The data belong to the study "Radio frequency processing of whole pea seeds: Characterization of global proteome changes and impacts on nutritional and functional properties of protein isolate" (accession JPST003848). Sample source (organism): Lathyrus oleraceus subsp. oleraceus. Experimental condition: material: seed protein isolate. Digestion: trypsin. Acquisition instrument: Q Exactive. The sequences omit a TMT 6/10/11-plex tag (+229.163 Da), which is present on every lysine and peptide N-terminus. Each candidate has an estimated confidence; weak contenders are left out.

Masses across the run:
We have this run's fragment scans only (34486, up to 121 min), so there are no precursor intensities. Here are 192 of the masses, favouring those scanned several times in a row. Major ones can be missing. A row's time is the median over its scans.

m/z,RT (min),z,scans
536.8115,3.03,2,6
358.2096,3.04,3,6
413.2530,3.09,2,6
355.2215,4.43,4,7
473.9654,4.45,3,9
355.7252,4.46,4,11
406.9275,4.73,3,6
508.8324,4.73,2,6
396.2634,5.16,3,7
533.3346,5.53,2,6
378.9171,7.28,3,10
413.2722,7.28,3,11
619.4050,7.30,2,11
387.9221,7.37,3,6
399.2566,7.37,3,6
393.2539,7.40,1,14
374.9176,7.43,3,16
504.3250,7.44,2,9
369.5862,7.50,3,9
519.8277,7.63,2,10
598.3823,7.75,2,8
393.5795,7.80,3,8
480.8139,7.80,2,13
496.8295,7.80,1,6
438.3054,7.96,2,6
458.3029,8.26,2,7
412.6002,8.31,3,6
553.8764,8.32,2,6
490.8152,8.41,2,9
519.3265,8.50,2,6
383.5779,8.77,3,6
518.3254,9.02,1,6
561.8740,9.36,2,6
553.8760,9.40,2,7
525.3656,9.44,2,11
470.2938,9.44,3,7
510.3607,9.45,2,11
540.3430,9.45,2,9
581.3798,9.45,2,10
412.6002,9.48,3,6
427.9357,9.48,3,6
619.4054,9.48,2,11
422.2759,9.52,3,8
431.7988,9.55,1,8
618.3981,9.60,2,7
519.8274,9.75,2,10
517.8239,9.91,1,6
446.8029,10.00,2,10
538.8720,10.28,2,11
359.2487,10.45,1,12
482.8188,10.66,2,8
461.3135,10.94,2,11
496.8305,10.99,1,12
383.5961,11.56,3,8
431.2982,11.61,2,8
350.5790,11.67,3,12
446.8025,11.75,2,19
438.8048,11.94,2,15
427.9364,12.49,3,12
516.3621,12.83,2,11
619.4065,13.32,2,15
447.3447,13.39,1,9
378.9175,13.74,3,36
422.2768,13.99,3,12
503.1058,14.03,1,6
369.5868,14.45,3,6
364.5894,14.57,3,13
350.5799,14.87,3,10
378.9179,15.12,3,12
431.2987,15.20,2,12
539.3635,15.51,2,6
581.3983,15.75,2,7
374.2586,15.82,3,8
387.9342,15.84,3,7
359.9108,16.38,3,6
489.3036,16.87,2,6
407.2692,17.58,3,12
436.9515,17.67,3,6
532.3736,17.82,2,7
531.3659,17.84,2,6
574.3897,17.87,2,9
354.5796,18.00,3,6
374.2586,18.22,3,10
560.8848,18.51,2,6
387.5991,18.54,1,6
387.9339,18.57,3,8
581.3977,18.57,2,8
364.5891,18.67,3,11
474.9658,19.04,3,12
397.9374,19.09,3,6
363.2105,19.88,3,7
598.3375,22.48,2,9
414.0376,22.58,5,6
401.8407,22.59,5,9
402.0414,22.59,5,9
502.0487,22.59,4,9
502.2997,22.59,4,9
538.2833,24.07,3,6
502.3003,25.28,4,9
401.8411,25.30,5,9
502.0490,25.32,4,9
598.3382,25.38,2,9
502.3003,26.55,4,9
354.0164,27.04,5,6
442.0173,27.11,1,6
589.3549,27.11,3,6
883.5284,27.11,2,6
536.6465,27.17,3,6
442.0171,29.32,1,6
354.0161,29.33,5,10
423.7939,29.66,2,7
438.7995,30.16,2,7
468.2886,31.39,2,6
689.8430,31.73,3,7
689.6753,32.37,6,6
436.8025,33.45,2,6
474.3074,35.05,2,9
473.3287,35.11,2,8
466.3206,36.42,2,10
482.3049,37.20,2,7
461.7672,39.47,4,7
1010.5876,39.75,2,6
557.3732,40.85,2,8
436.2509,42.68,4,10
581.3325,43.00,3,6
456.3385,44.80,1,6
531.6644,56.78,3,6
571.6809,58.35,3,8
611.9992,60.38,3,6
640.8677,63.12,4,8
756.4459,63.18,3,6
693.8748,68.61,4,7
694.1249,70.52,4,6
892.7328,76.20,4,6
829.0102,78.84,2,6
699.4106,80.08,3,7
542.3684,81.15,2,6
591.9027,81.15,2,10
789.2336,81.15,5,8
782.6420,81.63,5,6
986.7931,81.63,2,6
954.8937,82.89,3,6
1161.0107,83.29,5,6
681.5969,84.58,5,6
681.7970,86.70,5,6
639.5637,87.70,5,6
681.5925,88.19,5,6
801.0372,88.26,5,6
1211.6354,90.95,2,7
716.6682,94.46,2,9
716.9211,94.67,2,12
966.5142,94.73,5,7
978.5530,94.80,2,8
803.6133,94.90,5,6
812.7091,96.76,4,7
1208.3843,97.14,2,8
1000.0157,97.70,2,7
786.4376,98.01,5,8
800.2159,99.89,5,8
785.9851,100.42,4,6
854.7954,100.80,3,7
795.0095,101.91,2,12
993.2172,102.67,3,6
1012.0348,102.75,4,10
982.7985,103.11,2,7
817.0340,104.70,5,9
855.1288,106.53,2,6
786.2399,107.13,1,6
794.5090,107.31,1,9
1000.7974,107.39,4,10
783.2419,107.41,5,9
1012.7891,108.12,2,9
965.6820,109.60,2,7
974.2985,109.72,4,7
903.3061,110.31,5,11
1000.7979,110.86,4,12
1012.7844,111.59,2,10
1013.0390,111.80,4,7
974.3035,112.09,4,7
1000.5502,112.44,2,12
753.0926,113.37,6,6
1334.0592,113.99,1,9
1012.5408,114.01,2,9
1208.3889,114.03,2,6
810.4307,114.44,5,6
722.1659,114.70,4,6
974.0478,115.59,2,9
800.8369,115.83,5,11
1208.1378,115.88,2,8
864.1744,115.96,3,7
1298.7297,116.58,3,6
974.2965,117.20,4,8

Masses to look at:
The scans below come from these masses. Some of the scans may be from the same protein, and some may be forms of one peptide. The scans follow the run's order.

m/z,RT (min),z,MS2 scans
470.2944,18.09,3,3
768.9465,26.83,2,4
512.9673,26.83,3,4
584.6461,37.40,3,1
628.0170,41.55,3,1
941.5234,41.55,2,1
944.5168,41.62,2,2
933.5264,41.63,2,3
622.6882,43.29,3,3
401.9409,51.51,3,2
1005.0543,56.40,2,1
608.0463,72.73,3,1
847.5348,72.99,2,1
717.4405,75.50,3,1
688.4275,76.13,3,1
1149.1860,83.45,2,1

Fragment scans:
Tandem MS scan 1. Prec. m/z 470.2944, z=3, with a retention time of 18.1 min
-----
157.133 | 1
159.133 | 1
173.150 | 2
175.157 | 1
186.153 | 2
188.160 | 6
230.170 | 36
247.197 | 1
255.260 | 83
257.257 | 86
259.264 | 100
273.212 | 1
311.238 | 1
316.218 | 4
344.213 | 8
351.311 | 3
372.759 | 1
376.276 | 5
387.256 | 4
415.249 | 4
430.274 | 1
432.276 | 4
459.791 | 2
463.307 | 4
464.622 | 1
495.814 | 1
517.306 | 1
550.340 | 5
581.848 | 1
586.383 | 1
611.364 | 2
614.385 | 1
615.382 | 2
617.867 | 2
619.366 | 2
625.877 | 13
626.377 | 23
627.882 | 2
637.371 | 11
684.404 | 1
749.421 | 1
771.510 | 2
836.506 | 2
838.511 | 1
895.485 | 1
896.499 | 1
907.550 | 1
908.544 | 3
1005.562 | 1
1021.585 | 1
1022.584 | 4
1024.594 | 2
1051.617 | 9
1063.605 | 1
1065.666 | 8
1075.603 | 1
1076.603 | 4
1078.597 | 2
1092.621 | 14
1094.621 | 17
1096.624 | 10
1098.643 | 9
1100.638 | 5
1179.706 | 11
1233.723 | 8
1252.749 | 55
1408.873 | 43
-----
Top candidate: NAKSSSK
Match probability: 0.90
Fragment assignments:
cleaved tag	230.170
a1	316.218
b1	344.213
y1	376.276
a2	387.256
b2	415.249
b4 2+	430.274
y2	463.307
precursor-NH3 3+	464.622
b6 2+	517.306
y3	550.340
y4-H2O	619.366
y4	637.371
y6	1065.666
precursor	1408.873

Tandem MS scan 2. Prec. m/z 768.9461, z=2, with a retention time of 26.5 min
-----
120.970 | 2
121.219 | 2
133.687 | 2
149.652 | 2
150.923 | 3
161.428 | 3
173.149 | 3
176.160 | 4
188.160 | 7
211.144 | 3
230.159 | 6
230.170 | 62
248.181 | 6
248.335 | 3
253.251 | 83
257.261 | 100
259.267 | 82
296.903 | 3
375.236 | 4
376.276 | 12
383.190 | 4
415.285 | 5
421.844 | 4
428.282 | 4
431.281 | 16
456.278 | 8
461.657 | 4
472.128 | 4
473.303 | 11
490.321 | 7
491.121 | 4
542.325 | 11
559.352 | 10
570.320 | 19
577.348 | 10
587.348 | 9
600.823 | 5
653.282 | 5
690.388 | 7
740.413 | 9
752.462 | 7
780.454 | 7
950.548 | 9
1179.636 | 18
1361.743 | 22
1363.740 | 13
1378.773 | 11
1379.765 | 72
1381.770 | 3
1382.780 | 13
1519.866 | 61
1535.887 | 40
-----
Top candidate: SRNPIYSNK
Match probability: 0.90
Fragment assignments:
cleaved tag	230.170
y1	376.276
b2-NH3	456.278
b2	473.303
y2	490.321
a3	559.352
b3-NH3	570.320
y3	577.348
b3	587.348
y4	740.413
b5-NH3	780.454
y6	950.548

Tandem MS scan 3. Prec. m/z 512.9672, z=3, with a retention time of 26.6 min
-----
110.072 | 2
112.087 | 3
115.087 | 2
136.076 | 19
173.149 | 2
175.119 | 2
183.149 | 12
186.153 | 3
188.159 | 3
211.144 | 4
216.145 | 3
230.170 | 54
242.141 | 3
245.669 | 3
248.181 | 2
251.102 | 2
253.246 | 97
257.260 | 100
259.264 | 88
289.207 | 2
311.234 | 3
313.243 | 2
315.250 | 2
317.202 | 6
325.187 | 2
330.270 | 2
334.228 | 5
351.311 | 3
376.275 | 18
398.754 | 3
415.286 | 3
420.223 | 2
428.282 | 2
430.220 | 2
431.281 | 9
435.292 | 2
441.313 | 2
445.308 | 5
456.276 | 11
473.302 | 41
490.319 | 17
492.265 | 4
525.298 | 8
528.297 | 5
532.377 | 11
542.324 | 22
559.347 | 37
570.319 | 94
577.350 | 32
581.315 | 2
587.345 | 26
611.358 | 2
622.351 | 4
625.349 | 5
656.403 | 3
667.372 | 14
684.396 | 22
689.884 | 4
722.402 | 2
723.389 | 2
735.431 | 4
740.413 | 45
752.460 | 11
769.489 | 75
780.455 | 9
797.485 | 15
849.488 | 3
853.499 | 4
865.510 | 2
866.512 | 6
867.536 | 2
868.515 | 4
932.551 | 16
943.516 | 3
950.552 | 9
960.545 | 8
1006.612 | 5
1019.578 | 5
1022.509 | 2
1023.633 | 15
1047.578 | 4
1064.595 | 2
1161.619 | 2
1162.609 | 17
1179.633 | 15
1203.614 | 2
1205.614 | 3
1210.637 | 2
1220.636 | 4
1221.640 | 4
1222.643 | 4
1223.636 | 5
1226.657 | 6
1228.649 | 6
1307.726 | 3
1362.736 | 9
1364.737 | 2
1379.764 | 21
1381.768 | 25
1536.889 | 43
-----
The same neutral mass as scan 2, in a different charge state and at about the same time. The peaks in common include scan 2's b2, b3, y1, y2, y3, y4 and y6.
Top candidate: SRNPIYSNK
Match probability: 0.99
Fragment assignments:
imm(R-NH3)	112.087
imm(Y)	136.076
cleaved tag	230.170
a1	289.207
b1	317.202
int. NPI	325.187
y1	376.275
a2	445.308
b2-NH3	456.276
b2	473.302
y2	490.319
a3	559.347
b3-NH3	570.319
y3	577.350
b8 2+	581.315
b3	587.345
a4	656.403
b4-NH3	667.372
b4	684.396
y4-H2O	722.402
y4-NH3	723.389
y4	740.413
a5	769.489
b5-NH3	780.455
b5	797.485
y5	853.499
a6	932.551
b6-NH3	943.516
y6	950.552
b6	960.545
a7	1019.578
b7	1047.578
y7	1064.595
b8	1161.619
precursor	1536.889

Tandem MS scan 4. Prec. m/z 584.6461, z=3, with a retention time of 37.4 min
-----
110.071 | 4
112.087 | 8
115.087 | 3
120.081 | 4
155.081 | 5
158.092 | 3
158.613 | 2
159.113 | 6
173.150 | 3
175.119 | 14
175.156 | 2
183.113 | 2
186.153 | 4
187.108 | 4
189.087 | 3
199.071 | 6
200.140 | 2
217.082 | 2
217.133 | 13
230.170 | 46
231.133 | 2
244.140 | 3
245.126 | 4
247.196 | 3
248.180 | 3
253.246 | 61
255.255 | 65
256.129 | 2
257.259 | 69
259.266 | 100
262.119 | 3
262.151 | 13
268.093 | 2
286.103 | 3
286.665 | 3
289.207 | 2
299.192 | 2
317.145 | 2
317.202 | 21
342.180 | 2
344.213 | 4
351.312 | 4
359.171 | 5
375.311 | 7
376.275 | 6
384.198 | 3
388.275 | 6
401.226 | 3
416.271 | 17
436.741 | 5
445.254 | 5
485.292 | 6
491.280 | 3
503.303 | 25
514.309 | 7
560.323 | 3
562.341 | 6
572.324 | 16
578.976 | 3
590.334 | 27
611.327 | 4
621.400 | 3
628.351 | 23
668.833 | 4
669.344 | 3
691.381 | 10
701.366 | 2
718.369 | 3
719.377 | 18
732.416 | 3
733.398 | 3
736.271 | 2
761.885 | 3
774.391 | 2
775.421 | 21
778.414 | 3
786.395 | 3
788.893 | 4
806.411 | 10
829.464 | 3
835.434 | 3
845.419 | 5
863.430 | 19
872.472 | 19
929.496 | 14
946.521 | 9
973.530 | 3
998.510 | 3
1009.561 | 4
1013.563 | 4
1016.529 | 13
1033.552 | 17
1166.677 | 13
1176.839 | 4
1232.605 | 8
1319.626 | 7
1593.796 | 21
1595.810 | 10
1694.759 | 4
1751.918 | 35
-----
Top candidate: SVSSESGPFNLRSR
Match probability: 0.99
Fragment assignments:
imm(R-NH3)	112.087
imm(F)	120.081
y1-NH3	158.092
y1	175.119
cleaved tag	230.170
y2-H2O	244.140
y2-NH3	245.126
y2	262.151
a1	289.207
b1	317.202
int. PFN	359.171
a2	388.275
y3-NH3	401.226
b2	416.271
y7-NH3 2+	436.741
y7 2+	445.254
b3-H2O	485.292
b3	503.303
y4-NH3	514.309
a4	562.341
b4-H2O	572.324
precursor-NH3 3+	578.976
b4	590.334
y5-NH3	628.351
y12 2+	668.833
a5	691.381
b5-H2O	701.366
y13 2+	718.369
b5	719.377
y6-NH3	775.421
a6	778.414
b6	806.411
a7	835.434
b7-H2O	845.419
b7	863.430
y7-NH3	872.472
y8-NH3	929.496
y8	946.521
y9-NH3	1016.529
y9	1033.552
y11-NH3	1232.605
y12-NH3	1319.626
precursor	1751.918

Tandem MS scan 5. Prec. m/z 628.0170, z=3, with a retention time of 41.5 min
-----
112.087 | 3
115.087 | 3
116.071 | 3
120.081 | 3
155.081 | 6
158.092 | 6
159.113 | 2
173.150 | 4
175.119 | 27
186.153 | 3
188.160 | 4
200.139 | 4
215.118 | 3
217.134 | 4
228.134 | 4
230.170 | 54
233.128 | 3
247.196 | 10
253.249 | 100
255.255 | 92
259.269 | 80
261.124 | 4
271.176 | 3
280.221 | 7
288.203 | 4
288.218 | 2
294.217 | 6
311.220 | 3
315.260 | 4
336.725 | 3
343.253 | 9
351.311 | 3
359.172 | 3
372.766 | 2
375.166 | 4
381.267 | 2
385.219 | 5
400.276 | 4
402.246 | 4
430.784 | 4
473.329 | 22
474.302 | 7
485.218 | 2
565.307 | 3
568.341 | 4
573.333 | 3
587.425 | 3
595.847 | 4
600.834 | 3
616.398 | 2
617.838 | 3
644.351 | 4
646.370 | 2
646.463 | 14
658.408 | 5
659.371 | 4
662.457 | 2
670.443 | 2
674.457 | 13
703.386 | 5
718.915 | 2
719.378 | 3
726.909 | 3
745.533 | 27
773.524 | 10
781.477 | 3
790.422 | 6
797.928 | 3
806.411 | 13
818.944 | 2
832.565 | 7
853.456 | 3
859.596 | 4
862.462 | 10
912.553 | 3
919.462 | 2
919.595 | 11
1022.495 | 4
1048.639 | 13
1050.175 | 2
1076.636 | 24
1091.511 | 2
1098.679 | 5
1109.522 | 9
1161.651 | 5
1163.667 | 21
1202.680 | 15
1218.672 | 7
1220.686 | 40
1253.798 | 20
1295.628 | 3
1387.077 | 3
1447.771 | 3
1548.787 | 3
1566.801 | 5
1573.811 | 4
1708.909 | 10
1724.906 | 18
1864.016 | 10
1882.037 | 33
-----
Top candidate: unknown

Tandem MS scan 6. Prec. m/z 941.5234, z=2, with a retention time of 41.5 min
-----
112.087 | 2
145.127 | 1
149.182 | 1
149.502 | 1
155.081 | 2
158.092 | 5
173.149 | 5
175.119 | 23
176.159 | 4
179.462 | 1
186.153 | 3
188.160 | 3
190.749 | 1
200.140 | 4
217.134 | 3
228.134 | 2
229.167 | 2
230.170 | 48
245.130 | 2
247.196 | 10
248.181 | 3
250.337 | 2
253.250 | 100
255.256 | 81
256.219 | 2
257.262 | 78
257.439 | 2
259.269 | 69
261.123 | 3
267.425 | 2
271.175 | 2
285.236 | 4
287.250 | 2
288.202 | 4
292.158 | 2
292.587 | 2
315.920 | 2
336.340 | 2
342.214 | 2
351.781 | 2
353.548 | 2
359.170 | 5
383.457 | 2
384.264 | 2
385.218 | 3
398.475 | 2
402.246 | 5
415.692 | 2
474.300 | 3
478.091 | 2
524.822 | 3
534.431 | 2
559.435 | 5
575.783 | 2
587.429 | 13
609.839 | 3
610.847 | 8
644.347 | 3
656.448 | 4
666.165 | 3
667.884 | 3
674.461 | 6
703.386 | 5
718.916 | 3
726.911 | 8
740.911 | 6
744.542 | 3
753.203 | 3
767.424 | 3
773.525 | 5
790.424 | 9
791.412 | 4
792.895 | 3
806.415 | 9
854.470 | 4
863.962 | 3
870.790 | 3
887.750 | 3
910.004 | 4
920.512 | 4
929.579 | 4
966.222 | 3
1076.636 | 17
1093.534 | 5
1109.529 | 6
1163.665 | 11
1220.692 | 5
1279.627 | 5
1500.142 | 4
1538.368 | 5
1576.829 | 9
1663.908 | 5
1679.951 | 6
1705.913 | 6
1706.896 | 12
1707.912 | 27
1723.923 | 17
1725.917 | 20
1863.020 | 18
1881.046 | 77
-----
Top candidate: KSVSSESGP[+15.9949]FNLR
Match probability: 0.75
Fragment assignments:
imm(R-NH3)	112.087
y1-NH3	158.092
y1	175.119
cleaved tag	230.170
y2-NH3	271.175
y2	288.202
y3-NH3	385.218
y3	402.246
a1	559.435
b1	587.429
b8 2+	610.847
b2-H2O	656.448
b2	674.461
b10 2+	740.911
b3	773.525
y7	806.415
b12 2+	854.470
b5-H2O	929.579
b6	1076.636
y10	1109.529
b7	1163.665
b8	1220.692
b11-H2O	1576.829

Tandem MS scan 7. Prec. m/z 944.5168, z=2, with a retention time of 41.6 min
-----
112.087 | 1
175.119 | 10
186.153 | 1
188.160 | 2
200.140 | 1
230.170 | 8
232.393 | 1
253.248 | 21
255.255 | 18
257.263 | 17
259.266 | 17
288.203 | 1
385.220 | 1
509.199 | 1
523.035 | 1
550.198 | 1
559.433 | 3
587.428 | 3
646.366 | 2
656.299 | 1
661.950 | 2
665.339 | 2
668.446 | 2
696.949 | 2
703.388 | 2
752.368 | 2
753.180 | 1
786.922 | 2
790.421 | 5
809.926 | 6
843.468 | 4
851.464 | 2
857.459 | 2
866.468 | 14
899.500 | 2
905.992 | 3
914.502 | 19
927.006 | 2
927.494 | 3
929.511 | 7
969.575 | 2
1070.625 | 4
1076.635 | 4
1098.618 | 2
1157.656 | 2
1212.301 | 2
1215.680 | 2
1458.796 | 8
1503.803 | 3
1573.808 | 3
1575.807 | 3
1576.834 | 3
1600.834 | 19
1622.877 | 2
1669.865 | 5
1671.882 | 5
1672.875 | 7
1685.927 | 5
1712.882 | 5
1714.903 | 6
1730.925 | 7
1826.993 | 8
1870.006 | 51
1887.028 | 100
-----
Top candidate: KSVSSESGPFNLR with a sodium ion in place of a proton (+21.982 Da); the site is not settled
Match probability: 0.40
Fragment assignments:
imm(R-NH3)	112.087
y1	175.119
cleaved tag	230.170
y2	288.203
y3-NH3	385.220
a1	559.433
b1	587.428
y5	646.366
y6	703.388
y7	790.421
b12 2+	857.459
a6	1070.625
b6	1098.618
b11	1600.834

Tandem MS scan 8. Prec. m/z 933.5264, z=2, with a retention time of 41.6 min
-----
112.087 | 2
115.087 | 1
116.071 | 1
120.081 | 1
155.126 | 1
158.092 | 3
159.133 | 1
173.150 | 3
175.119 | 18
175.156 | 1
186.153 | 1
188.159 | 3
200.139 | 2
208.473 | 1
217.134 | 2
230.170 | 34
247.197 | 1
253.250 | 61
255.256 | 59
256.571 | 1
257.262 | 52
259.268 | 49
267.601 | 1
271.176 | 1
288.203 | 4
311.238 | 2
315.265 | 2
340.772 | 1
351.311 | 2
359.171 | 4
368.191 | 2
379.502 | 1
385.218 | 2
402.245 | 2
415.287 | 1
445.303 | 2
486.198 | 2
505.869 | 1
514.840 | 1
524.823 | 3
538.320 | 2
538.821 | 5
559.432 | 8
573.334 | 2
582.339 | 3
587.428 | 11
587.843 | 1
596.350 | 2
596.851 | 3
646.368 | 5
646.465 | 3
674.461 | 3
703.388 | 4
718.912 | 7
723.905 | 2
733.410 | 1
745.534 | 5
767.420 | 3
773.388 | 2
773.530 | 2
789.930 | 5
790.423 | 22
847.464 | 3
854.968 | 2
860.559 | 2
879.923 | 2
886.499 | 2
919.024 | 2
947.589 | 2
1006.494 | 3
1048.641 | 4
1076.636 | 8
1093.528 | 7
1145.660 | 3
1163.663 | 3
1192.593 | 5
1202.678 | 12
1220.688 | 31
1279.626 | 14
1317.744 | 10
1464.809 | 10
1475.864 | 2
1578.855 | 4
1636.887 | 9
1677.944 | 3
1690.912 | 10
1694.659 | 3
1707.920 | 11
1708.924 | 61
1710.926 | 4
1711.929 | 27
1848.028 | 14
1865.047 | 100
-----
Top candidate: KSVSSESGPFNLR
Match probability: 0.99
Fragment assignments:
imm(R-NH3)	112.087
imm(F)	120.081
y1-NH3	158.092
y1	175.119
cleaved tag	230.170
y2-NH3	271.176
y2	288.203
int. PFN	359.171
y3-NH3	385.218
y3	402.245
b6 2+	538.821
a1	559.432
b7-H2O 2+	573.334
b7 2+	582.339
b1	587.428
y5	646.368
a2	646.465
b2	674.461
y6	703.388
b10-H2O 2+	723.905
a3	745.534
y7-NH3	773.388
b3	773.530
b11 2+	789.930
y7	790.423
b4	860.559
b5	947.589
y9	1006.494
a6	1048.641
b6	1076.636
y10	1093.528
b7-H2O	1145.660
b7	1163.663
y11	1192.593
b8-H2O	1202.678
b8	1220.688
y12	1279.626
b9	1317.744
b10	1464.809
b11	1578.855

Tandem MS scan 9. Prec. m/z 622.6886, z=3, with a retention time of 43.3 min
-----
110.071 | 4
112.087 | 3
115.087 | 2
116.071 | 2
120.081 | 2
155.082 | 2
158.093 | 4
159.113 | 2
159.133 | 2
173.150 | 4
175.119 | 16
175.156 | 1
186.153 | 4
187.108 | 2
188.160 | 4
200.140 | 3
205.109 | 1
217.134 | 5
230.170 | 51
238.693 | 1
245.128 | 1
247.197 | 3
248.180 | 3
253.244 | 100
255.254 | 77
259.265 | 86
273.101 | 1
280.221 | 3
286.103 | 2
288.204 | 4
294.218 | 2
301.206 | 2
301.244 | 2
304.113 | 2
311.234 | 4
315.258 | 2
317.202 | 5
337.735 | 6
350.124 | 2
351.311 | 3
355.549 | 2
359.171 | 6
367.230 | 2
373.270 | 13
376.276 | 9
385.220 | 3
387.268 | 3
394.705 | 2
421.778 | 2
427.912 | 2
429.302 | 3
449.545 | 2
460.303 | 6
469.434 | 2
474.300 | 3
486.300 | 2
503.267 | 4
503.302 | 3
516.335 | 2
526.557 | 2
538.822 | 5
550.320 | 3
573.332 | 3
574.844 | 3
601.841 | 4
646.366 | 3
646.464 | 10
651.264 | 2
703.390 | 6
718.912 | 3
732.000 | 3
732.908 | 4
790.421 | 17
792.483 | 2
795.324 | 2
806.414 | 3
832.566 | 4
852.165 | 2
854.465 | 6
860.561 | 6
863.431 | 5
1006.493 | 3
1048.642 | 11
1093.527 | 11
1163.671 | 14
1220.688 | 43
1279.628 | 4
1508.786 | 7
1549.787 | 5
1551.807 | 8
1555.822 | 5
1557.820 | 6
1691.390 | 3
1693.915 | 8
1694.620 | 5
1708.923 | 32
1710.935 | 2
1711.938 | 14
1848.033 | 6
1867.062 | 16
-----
The same neutral mass as scan 8, in a different charge state, but 2 min later. The peaks in common include that scan's y1, y2, y5, y6, y7, y9, y10 and y12.
Top candidate: KSVSSESGPFNLR
Match probability: 0.99
Fragment assignments:
imm(R-NH3)	112.087
imm(F)	120.081
y1-NH3	158.093
y1	175.119
cleaved tag	230.170
int. SSE-H2O	286.103
y2	288.204
b1 2+	294.218
int. SSE	304.113
b2 2+	337.735
int. PFN	359.171
y3-NH3	385.220
b3 2+	387.268
b4-H2O 2+	421.778
b5 2+	474.300
b6 2+	538.822
b7-H2O 2+	573.332
b8-H2O 2+	601.841
y5	646.366
a2	646.464
y6	703.390
b10 2+	732.908
y7	790.421
a4	832.566
b4	860.561
y9	1006.493
y10	1093.527
b7	1163.671
b8	1220.688
y12	1279.628

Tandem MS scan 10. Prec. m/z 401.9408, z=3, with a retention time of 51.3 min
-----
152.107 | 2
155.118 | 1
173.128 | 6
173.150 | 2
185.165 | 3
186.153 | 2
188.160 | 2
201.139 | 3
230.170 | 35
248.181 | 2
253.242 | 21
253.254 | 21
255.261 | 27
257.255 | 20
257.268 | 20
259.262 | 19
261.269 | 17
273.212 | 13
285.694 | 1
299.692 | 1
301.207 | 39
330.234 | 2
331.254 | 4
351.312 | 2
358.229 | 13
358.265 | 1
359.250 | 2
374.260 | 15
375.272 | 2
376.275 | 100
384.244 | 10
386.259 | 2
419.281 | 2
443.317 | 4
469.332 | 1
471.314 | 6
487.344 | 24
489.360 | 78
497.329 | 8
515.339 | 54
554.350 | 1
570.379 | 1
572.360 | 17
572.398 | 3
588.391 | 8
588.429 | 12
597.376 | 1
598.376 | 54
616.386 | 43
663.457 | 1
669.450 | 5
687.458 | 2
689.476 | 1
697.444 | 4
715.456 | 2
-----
Top candidate: ATLTVLK
Match probability: 0.99
Fragment assignments:
cleaved tag	230.170
a1	273.212
b1	301.207
y1-H2O	358.265
y1-NH3	359.250
a2	374.260
y1	376.275
b2-H2O	384.244
a3	487.344
y2	489.360
b3-H2O	497.329
b3	515.339
a4	588.391
y3	588.429
b4-H2O	598.376
b4	616.386
a5	687.458
y4	689.476
b5-H2O	697.444
b5	715.456

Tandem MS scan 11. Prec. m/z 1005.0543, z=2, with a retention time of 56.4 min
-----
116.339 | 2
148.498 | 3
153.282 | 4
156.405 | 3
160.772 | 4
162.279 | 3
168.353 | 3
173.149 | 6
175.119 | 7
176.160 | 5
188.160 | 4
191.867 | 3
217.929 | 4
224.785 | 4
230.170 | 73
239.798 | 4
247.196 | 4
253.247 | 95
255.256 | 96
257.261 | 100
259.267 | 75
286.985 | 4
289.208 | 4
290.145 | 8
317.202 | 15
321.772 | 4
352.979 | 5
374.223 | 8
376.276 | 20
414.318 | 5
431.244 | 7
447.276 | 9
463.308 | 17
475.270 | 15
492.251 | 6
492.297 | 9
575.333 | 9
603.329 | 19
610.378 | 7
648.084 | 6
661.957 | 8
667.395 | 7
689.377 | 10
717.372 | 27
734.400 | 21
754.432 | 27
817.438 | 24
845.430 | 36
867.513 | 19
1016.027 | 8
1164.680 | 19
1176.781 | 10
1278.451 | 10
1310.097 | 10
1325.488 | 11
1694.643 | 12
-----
Top candidate: SGTQNQPSLLSGFSK
Match probability: 0.99
Fragment assignments:
cleaved tag	230.170
a1	289.208
b1	317.202
b2	374.223
y1	376.276
a3	447.276
y2	463.308
b3	475.270
a4	575.333
b4	603.329
y3	610.378
y4	667.395
a5	689.377
b5	717.372
y5	754.432
a6	817.438
b6	845.430
y6	867.513
y9	1164.680

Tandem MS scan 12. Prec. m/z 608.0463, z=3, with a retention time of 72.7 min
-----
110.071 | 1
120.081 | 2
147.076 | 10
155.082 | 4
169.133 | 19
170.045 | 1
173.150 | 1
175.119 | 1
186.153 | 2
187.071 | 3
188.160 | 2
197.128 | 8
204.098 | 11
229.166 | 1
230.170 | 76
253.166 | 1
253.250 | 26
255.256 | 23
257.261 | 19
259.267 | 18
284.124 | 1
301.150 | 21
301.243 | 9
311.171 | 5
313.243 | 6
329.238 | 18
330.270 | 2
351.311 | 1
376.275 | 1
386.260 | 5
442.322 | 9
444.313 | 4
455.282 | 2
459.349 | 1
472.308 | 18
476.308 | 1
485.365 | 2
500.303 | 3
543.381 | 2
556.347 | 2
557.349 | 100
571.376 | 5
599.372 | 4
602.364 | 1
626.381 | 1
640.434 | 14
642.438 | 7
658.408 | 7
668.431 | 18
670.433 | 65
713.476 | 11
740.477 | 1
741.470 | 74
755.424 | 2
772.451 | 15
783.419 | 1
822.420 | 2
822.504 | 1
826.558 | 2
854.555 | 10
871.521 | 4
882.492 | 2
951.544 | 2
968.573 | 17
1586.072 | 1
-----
Top candidate: VLDLAIPVNKPGQ
Match probability: 0.99
Fragment assignments:
y1	147.076
int. PG	155.082
int. PV-CO	169.133
y2-NH3	187.071
int. PV	197.128
y2	204.098
cleaved tag	230.170
y3-NH3	284.124
y3	301.150
a1	301.243
int. PVN	311.171
b1	329.238
b2	442.322
int. NK-CO	444.313
int. NK	472.308
b3	557.349
int. VNK	571.376
precursor-NH3 3+	602.364
int. NKPG	626.381
a4	642.438
y4	658.408
int. PVNK	668.431
b4	670.433
a5	713.476
b5	741.470
y5-NH3	755.424
y5	772.451
int. PVNKPG	822.504
a6	826.558
b6	854.555
y6	871.521
y7-NH3	951.544
y7	968.573

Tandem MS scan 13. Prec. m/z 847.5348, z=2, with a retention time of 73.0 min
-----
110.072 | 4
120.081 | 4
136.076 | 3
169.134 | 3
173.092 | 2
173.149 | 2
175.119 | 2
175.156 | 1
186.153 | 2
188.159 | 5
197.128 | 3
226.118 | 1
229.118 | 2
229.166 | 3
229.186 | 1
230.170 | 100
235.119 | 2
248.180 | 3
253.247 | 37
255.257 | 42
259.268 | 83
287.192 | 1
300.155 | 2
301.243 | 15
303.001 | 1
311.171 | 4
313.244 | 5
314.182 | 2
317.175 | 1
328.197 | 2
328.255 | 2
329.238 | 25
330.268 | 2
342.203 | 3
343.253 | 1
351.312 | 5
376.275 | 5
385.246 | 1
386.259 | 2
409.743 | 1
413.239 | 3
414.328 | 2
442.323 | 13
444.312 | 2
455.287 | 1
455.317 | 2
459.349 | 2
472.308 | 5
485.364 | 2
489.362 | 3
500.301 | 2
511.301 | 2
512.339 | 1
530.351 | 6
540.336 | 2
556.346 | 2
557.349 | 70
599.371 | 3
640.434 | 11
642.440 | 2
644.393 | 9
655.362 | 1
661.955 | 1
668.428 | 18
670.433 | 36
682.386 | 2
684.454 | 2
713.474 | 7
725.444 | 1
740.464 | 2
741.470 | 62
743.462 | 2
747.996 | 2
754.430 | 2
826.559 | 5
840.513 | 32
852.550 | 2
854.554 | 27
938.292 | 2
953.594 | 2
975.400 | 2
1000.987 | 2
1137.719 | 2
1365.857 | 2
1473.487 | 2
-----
Relative to scan 12, this peptide measures about 128.06 Da lighter. The peaks in common include scan 12's b1, b2, b3, b4, b5 and b6. Moved by the same mass: scan 12's y3 to 173.092 (y2 here), y4 to 530.351 (y3 here), y5 to 644.393 (y4 here), y6 to 743.462 (y5 here), y7 to 840.513 (y6 here).
Top candidate: VLDLAIPVNKPG
Match probability: 0.99
Fragment assignments:
int. PV-CO	169.134
y2	173.092
int. PV	197.128
int. LD	229.118
cleaved tag	230.170
int. DLA	300.155
a1	301.243
int. PVN	311.171
b1	329.238
int. LDL	342.203
int. LDLA	413.239
a2	414.328
b2	442.323
int. NK-CO	444.312
int. KP	455.317
int. NK	472.308
y3-H2O	512.339
y3	530.351
b3	557.349
a4	642.440
y4	644.393
int. PVNK	668.428
b4	670.433
a5	713.474
b5	741.470
y5	743.462
a6	826.559
y6	840.513
b6	854.554
y7	953.594
y9	1137.719

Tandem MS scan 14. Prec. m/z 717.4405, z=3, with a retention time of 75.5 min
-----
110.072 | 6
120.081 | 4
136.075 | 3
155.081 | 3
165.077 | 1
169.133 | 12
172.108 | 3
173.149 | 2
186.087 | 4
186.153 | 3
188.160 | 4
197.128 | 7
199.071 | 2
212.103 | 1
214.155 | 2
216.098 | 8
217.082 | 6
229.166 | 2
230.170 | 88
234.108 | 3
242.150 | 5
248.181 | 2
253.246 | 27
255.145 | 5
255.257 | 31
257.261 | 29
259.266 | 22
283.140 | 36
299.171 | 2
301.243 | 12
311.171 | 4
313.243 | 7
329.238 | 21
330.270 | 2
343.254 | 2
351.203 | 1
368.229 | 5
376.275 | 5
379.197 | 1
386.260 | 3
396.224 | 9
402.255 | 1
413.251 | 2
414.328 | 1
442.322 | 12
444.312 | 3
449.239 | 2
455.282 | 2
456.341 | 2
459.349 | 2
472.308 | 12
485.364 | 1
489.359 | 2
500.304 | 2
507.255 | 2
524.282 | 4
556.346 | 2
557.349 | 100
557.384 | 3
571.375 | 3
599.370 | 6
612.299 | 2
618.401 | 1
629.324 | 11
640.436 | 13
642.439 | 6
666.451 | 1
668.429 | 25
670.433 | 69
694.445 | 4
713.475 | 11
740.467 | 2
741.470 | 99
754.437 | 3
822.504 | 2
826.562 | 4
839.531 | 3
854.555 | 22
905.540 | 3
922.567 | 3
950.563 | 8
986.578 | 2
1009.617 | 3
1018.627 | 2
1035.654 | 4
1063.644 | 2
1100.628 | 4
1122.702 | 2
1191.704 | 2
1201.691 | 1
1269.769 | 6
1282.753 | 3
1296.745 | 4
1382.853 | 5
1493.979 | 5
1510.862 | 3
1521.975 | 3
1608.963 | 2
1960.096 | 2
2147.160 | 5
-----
Relative to scan 12, the neutral mass is about 328.18 Da heavier. The peaks in common include scan 12's b1, b2, b3, b4, b5 and b6. Shifted by that mass: scan 12's y3 to 629.324 (y6 here), y4 to 986.578 (y7 here), y5 to 1100.628 (y8 here), y7 to 1296.745 (y10 here).
Top candidate: VLDLAIPVNKPGQLQS
Match probability: 0.99
Fragment assignments:
int. PG	155.081
int. PV-CO	169.133
int. GQ	186.087
int. PV	197.128
int. QL-CO	214.155
y2-H2O	216.098
y2-NH3	217.082
cleaved tag	230.170
y2	234.108
int. QL	242.150
int. PGQ	283.140
int. GQL	299.171
a1	301.243
int. PVN	311.171
b1	329.238
int. PGQL	396.224
a2	414.328
b2	442.322
int. NK-CO	444.312
int. NK	472.308
int. PGQLQ	524.282
b3	557.349
int. VNK	571.375
y6-NH3	612.299
y6	629.324
a4	642.439
int. PVNK	668.429
b4	670.433
a5	713.475
b5	741.470
int. PVNKPG	822.504
a6	826.562
b6	854.555
y7	986.578
y8	1100.628
y10	1296.745
a10	1493.979
b10	1521.975

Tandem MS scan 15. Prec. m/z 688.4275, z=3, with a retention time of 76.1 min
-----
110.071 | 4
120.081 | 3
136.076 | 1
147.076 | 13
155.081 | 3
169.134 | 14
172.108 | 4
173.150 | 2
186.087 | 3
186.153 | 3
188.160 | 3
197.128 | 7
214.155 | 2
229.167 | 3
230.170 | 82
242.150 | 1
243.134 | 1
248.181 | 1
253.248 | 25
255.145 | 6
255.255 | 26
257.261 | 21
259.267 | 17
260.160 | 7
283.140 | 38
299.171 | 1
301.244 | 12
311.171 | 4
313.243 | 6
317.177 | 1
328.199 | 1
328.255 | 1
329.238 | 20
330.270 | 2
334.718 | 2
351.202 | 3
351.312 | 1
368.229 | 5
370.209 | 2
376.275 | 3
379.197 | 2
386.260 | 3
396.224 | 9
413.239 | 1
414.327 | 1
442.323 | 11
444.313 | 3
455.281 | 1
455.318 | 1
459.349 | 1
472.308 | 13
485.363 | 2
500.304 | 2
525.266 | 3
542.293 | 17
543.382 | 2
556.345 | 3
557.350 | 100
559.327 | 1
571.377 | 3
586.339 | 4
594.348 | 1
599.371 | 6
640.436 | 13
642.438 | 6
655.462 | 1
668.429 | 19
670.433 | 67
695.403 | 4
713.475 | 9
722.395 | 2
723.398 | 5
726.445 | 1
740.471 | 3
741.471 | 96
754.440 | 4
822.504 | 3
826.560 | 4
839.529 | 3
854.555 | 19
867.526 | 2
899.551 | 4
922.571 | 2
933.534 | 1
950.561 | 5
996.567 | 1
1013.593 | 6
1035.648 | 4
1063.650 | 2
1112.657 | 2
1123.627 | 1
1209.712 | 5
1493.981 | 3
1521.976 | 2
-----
Compared with scan 14, this peptide measures about 87.04 Da lighter. Recurring here: scan 14's b1, b2, b3, b4, b5, b6 and b10. Shifted by that mass: that scan's y6 to 542.293 (y5 here), y7 to 899.551 (y6 here), y8 to 1013.593 (y7 here), y10 to 1209.712 (y9 here).
Top candidate: VLDLAIPVNKPGQLQ
Match probability: 0.99
Fragment assignments:
y1	147.076
int. PG	155.081
int. PV-CO	169.134
int. GQ	186.087
int. PV	197.128
cleaved tag	230.170
y2-H2O	242.150
y2-NH3	243.134
y2	260.160
int. PGQ	283.140
int. GQL	299.171
a1	301.244
int. PVN	311.171
b1	329.238
y3-H2O	370.209
int. PGQL	396.224
int. LDLA	413.239
a2	414.327
b2	442.323
int. NK-CO	444.313
int. KP	455.318
int. NK	472.308
y5-NH3	525.266
y5	542.293
b3	557.350
int. VNK	571.377
a4	642.438
int. PVNK	668.429
b4	670.433
a5	713.475
b5	741.471
int. PVNKPG	822.504
a6	826.560
b6	854.555
y6	899.551
y7-NH3	996.567
y7	1013.593
y8	1112.657
y9	1209.712
a10	1493.981
b10	1521.976

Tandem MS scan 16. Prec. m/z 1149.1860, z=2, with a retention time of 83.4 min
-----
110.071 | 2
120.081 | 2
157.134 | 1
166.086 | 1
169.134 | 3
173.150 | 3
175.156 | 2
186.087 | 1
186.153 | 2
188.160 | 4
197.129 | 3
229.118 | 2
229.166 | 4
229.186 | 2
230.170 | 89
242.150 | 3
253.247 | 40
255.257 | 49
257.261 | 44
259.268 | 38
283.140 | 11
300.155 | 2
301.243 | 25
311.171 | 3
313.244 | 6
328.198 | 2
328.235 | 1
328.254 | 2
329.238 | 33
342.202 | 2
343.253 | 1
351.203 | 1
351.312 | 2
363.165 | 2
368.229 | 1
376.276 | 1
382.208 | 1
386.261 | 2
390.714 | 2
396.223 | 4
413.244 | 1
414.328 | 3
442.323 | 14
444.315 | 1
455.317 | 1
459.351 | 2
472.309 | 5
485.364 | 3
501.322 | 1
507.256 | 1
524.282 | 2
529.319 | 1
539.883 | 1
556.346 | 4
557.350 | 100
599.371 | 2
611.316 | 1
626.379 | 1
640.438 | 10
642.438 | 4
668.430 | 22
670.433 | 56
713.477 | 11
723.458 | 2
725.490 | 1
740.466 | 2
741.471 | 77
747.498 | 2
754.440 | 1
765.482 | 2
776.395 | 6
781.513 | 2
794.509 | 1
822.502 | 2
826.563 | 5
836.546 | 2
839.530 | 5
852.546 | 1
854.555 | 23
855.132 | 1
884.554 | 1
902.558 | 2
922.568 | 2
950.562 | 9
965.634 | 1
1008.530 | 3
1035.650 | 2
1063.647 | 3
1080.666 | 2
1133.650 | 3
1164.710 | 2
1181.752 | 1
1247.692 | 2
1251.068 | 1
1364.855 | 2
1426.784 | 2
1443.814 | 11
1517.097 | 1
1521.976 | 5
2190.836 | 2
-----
Relative to scan 14, this peptide measures about 147.06 Da heavier. Shared peaks include that scan's b1, b2, b3, b4, b5, b6 and b10. Moved by the same mass: that scan's y6 to 776.395 (y7 here), y7 to 1133.650 (y8 here), y8 to 1247.692 (y9 here), y10 to 1443.814 (y11 here).
Top candidate: VLDLAIPVNKPGQLQSF
Match probability: 0.99
Fragment assignments:
imm(F)	120.081
y1	166.086
int. PV-CO	169.134
int. GQ	186.087
int. PV	197.129
int. LD	229.118
cleaved tag	230.170
int. QL	242.150
int. PGQ	283.140
int. DLA	300.155
a1	301.243
int. PVN	311.171
b1	329.238
int. LDL	342.202
y3-H2O	363.165
int. PGQL	396.223
a2	414.328
b2	442.323
int. NK-CO	444.315
int. KP	455.317
int. NK	472.309
int. PGQLQ	524.282
b3	557.350
int. PGQLQS	611.316
int. NKPG	626.379
a4	642.438
int. PVNK	668.430
b4	670.433
a5	713.477
b5-H2O	723.458
b5	741.471
int. PVNKP	765.482
y7	776.395
int. PVNKPG	822.502
a6	826.563
b6-H2O	836.546
b6	854.555
b13 2+	902.558
y8	1133.650
b9	1164.710
y9	1247.692
y11-NH3	1426.784
y11	1443.814
b10	1521.976

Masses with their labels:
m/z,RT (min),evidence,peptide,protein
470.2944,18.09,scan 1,NAKSSSK,vc-2
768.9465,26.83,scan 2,SRNPIYSNK,vc-2
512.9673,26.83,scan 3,SRNPIYSNK,vc-2
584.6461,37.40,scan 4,SVSSESGPFNLRSR,vc-2
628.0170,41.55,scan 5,unknown,-
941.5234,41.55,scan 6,KSVSSESGP[+15.9949]FNLR (uncertain),"vc-2, if the peptide is right"
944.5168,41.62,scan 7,KSVSSESGPFNLR with a sodium ion in place of a proton (+21.982 Da); the site is not settled (only a guess),"vc-2, if the peptide is right"
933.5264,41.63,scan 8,KSVSSESGPFNLR,vc-2
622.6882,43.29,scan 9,KSVSSESGPFNLR,vc-2
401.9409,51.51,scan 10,ATLTVLK,vc-2
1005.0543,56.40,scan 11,SGTQNQPSLLSGFSK,vc-2
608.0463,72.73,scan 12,VLDLAIPVNKPGQ,vc-2
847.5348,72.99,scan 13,VLDLAIPVNKPG,vc-2
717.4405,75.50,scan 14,VLDLAIPVNKPGQLQS,vc-2
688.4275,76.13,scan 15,VLDLAIPVNKPGQLQ,vc-2
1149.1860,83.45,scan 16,VLDLAIPVNKPGQLQSF,vc-2

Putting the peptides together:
- Scans 1, 2, 3, 4, 8, 9, 10, 11, 12, 13, 14, 15 and 16: 11 peptides of Vicilin 47k (vc-2, D3VNE2). These scans cover residues 100-106, 142-158, 161-175 and 234-262 of its 438 residues. Scans 6 and 7 may belong here too.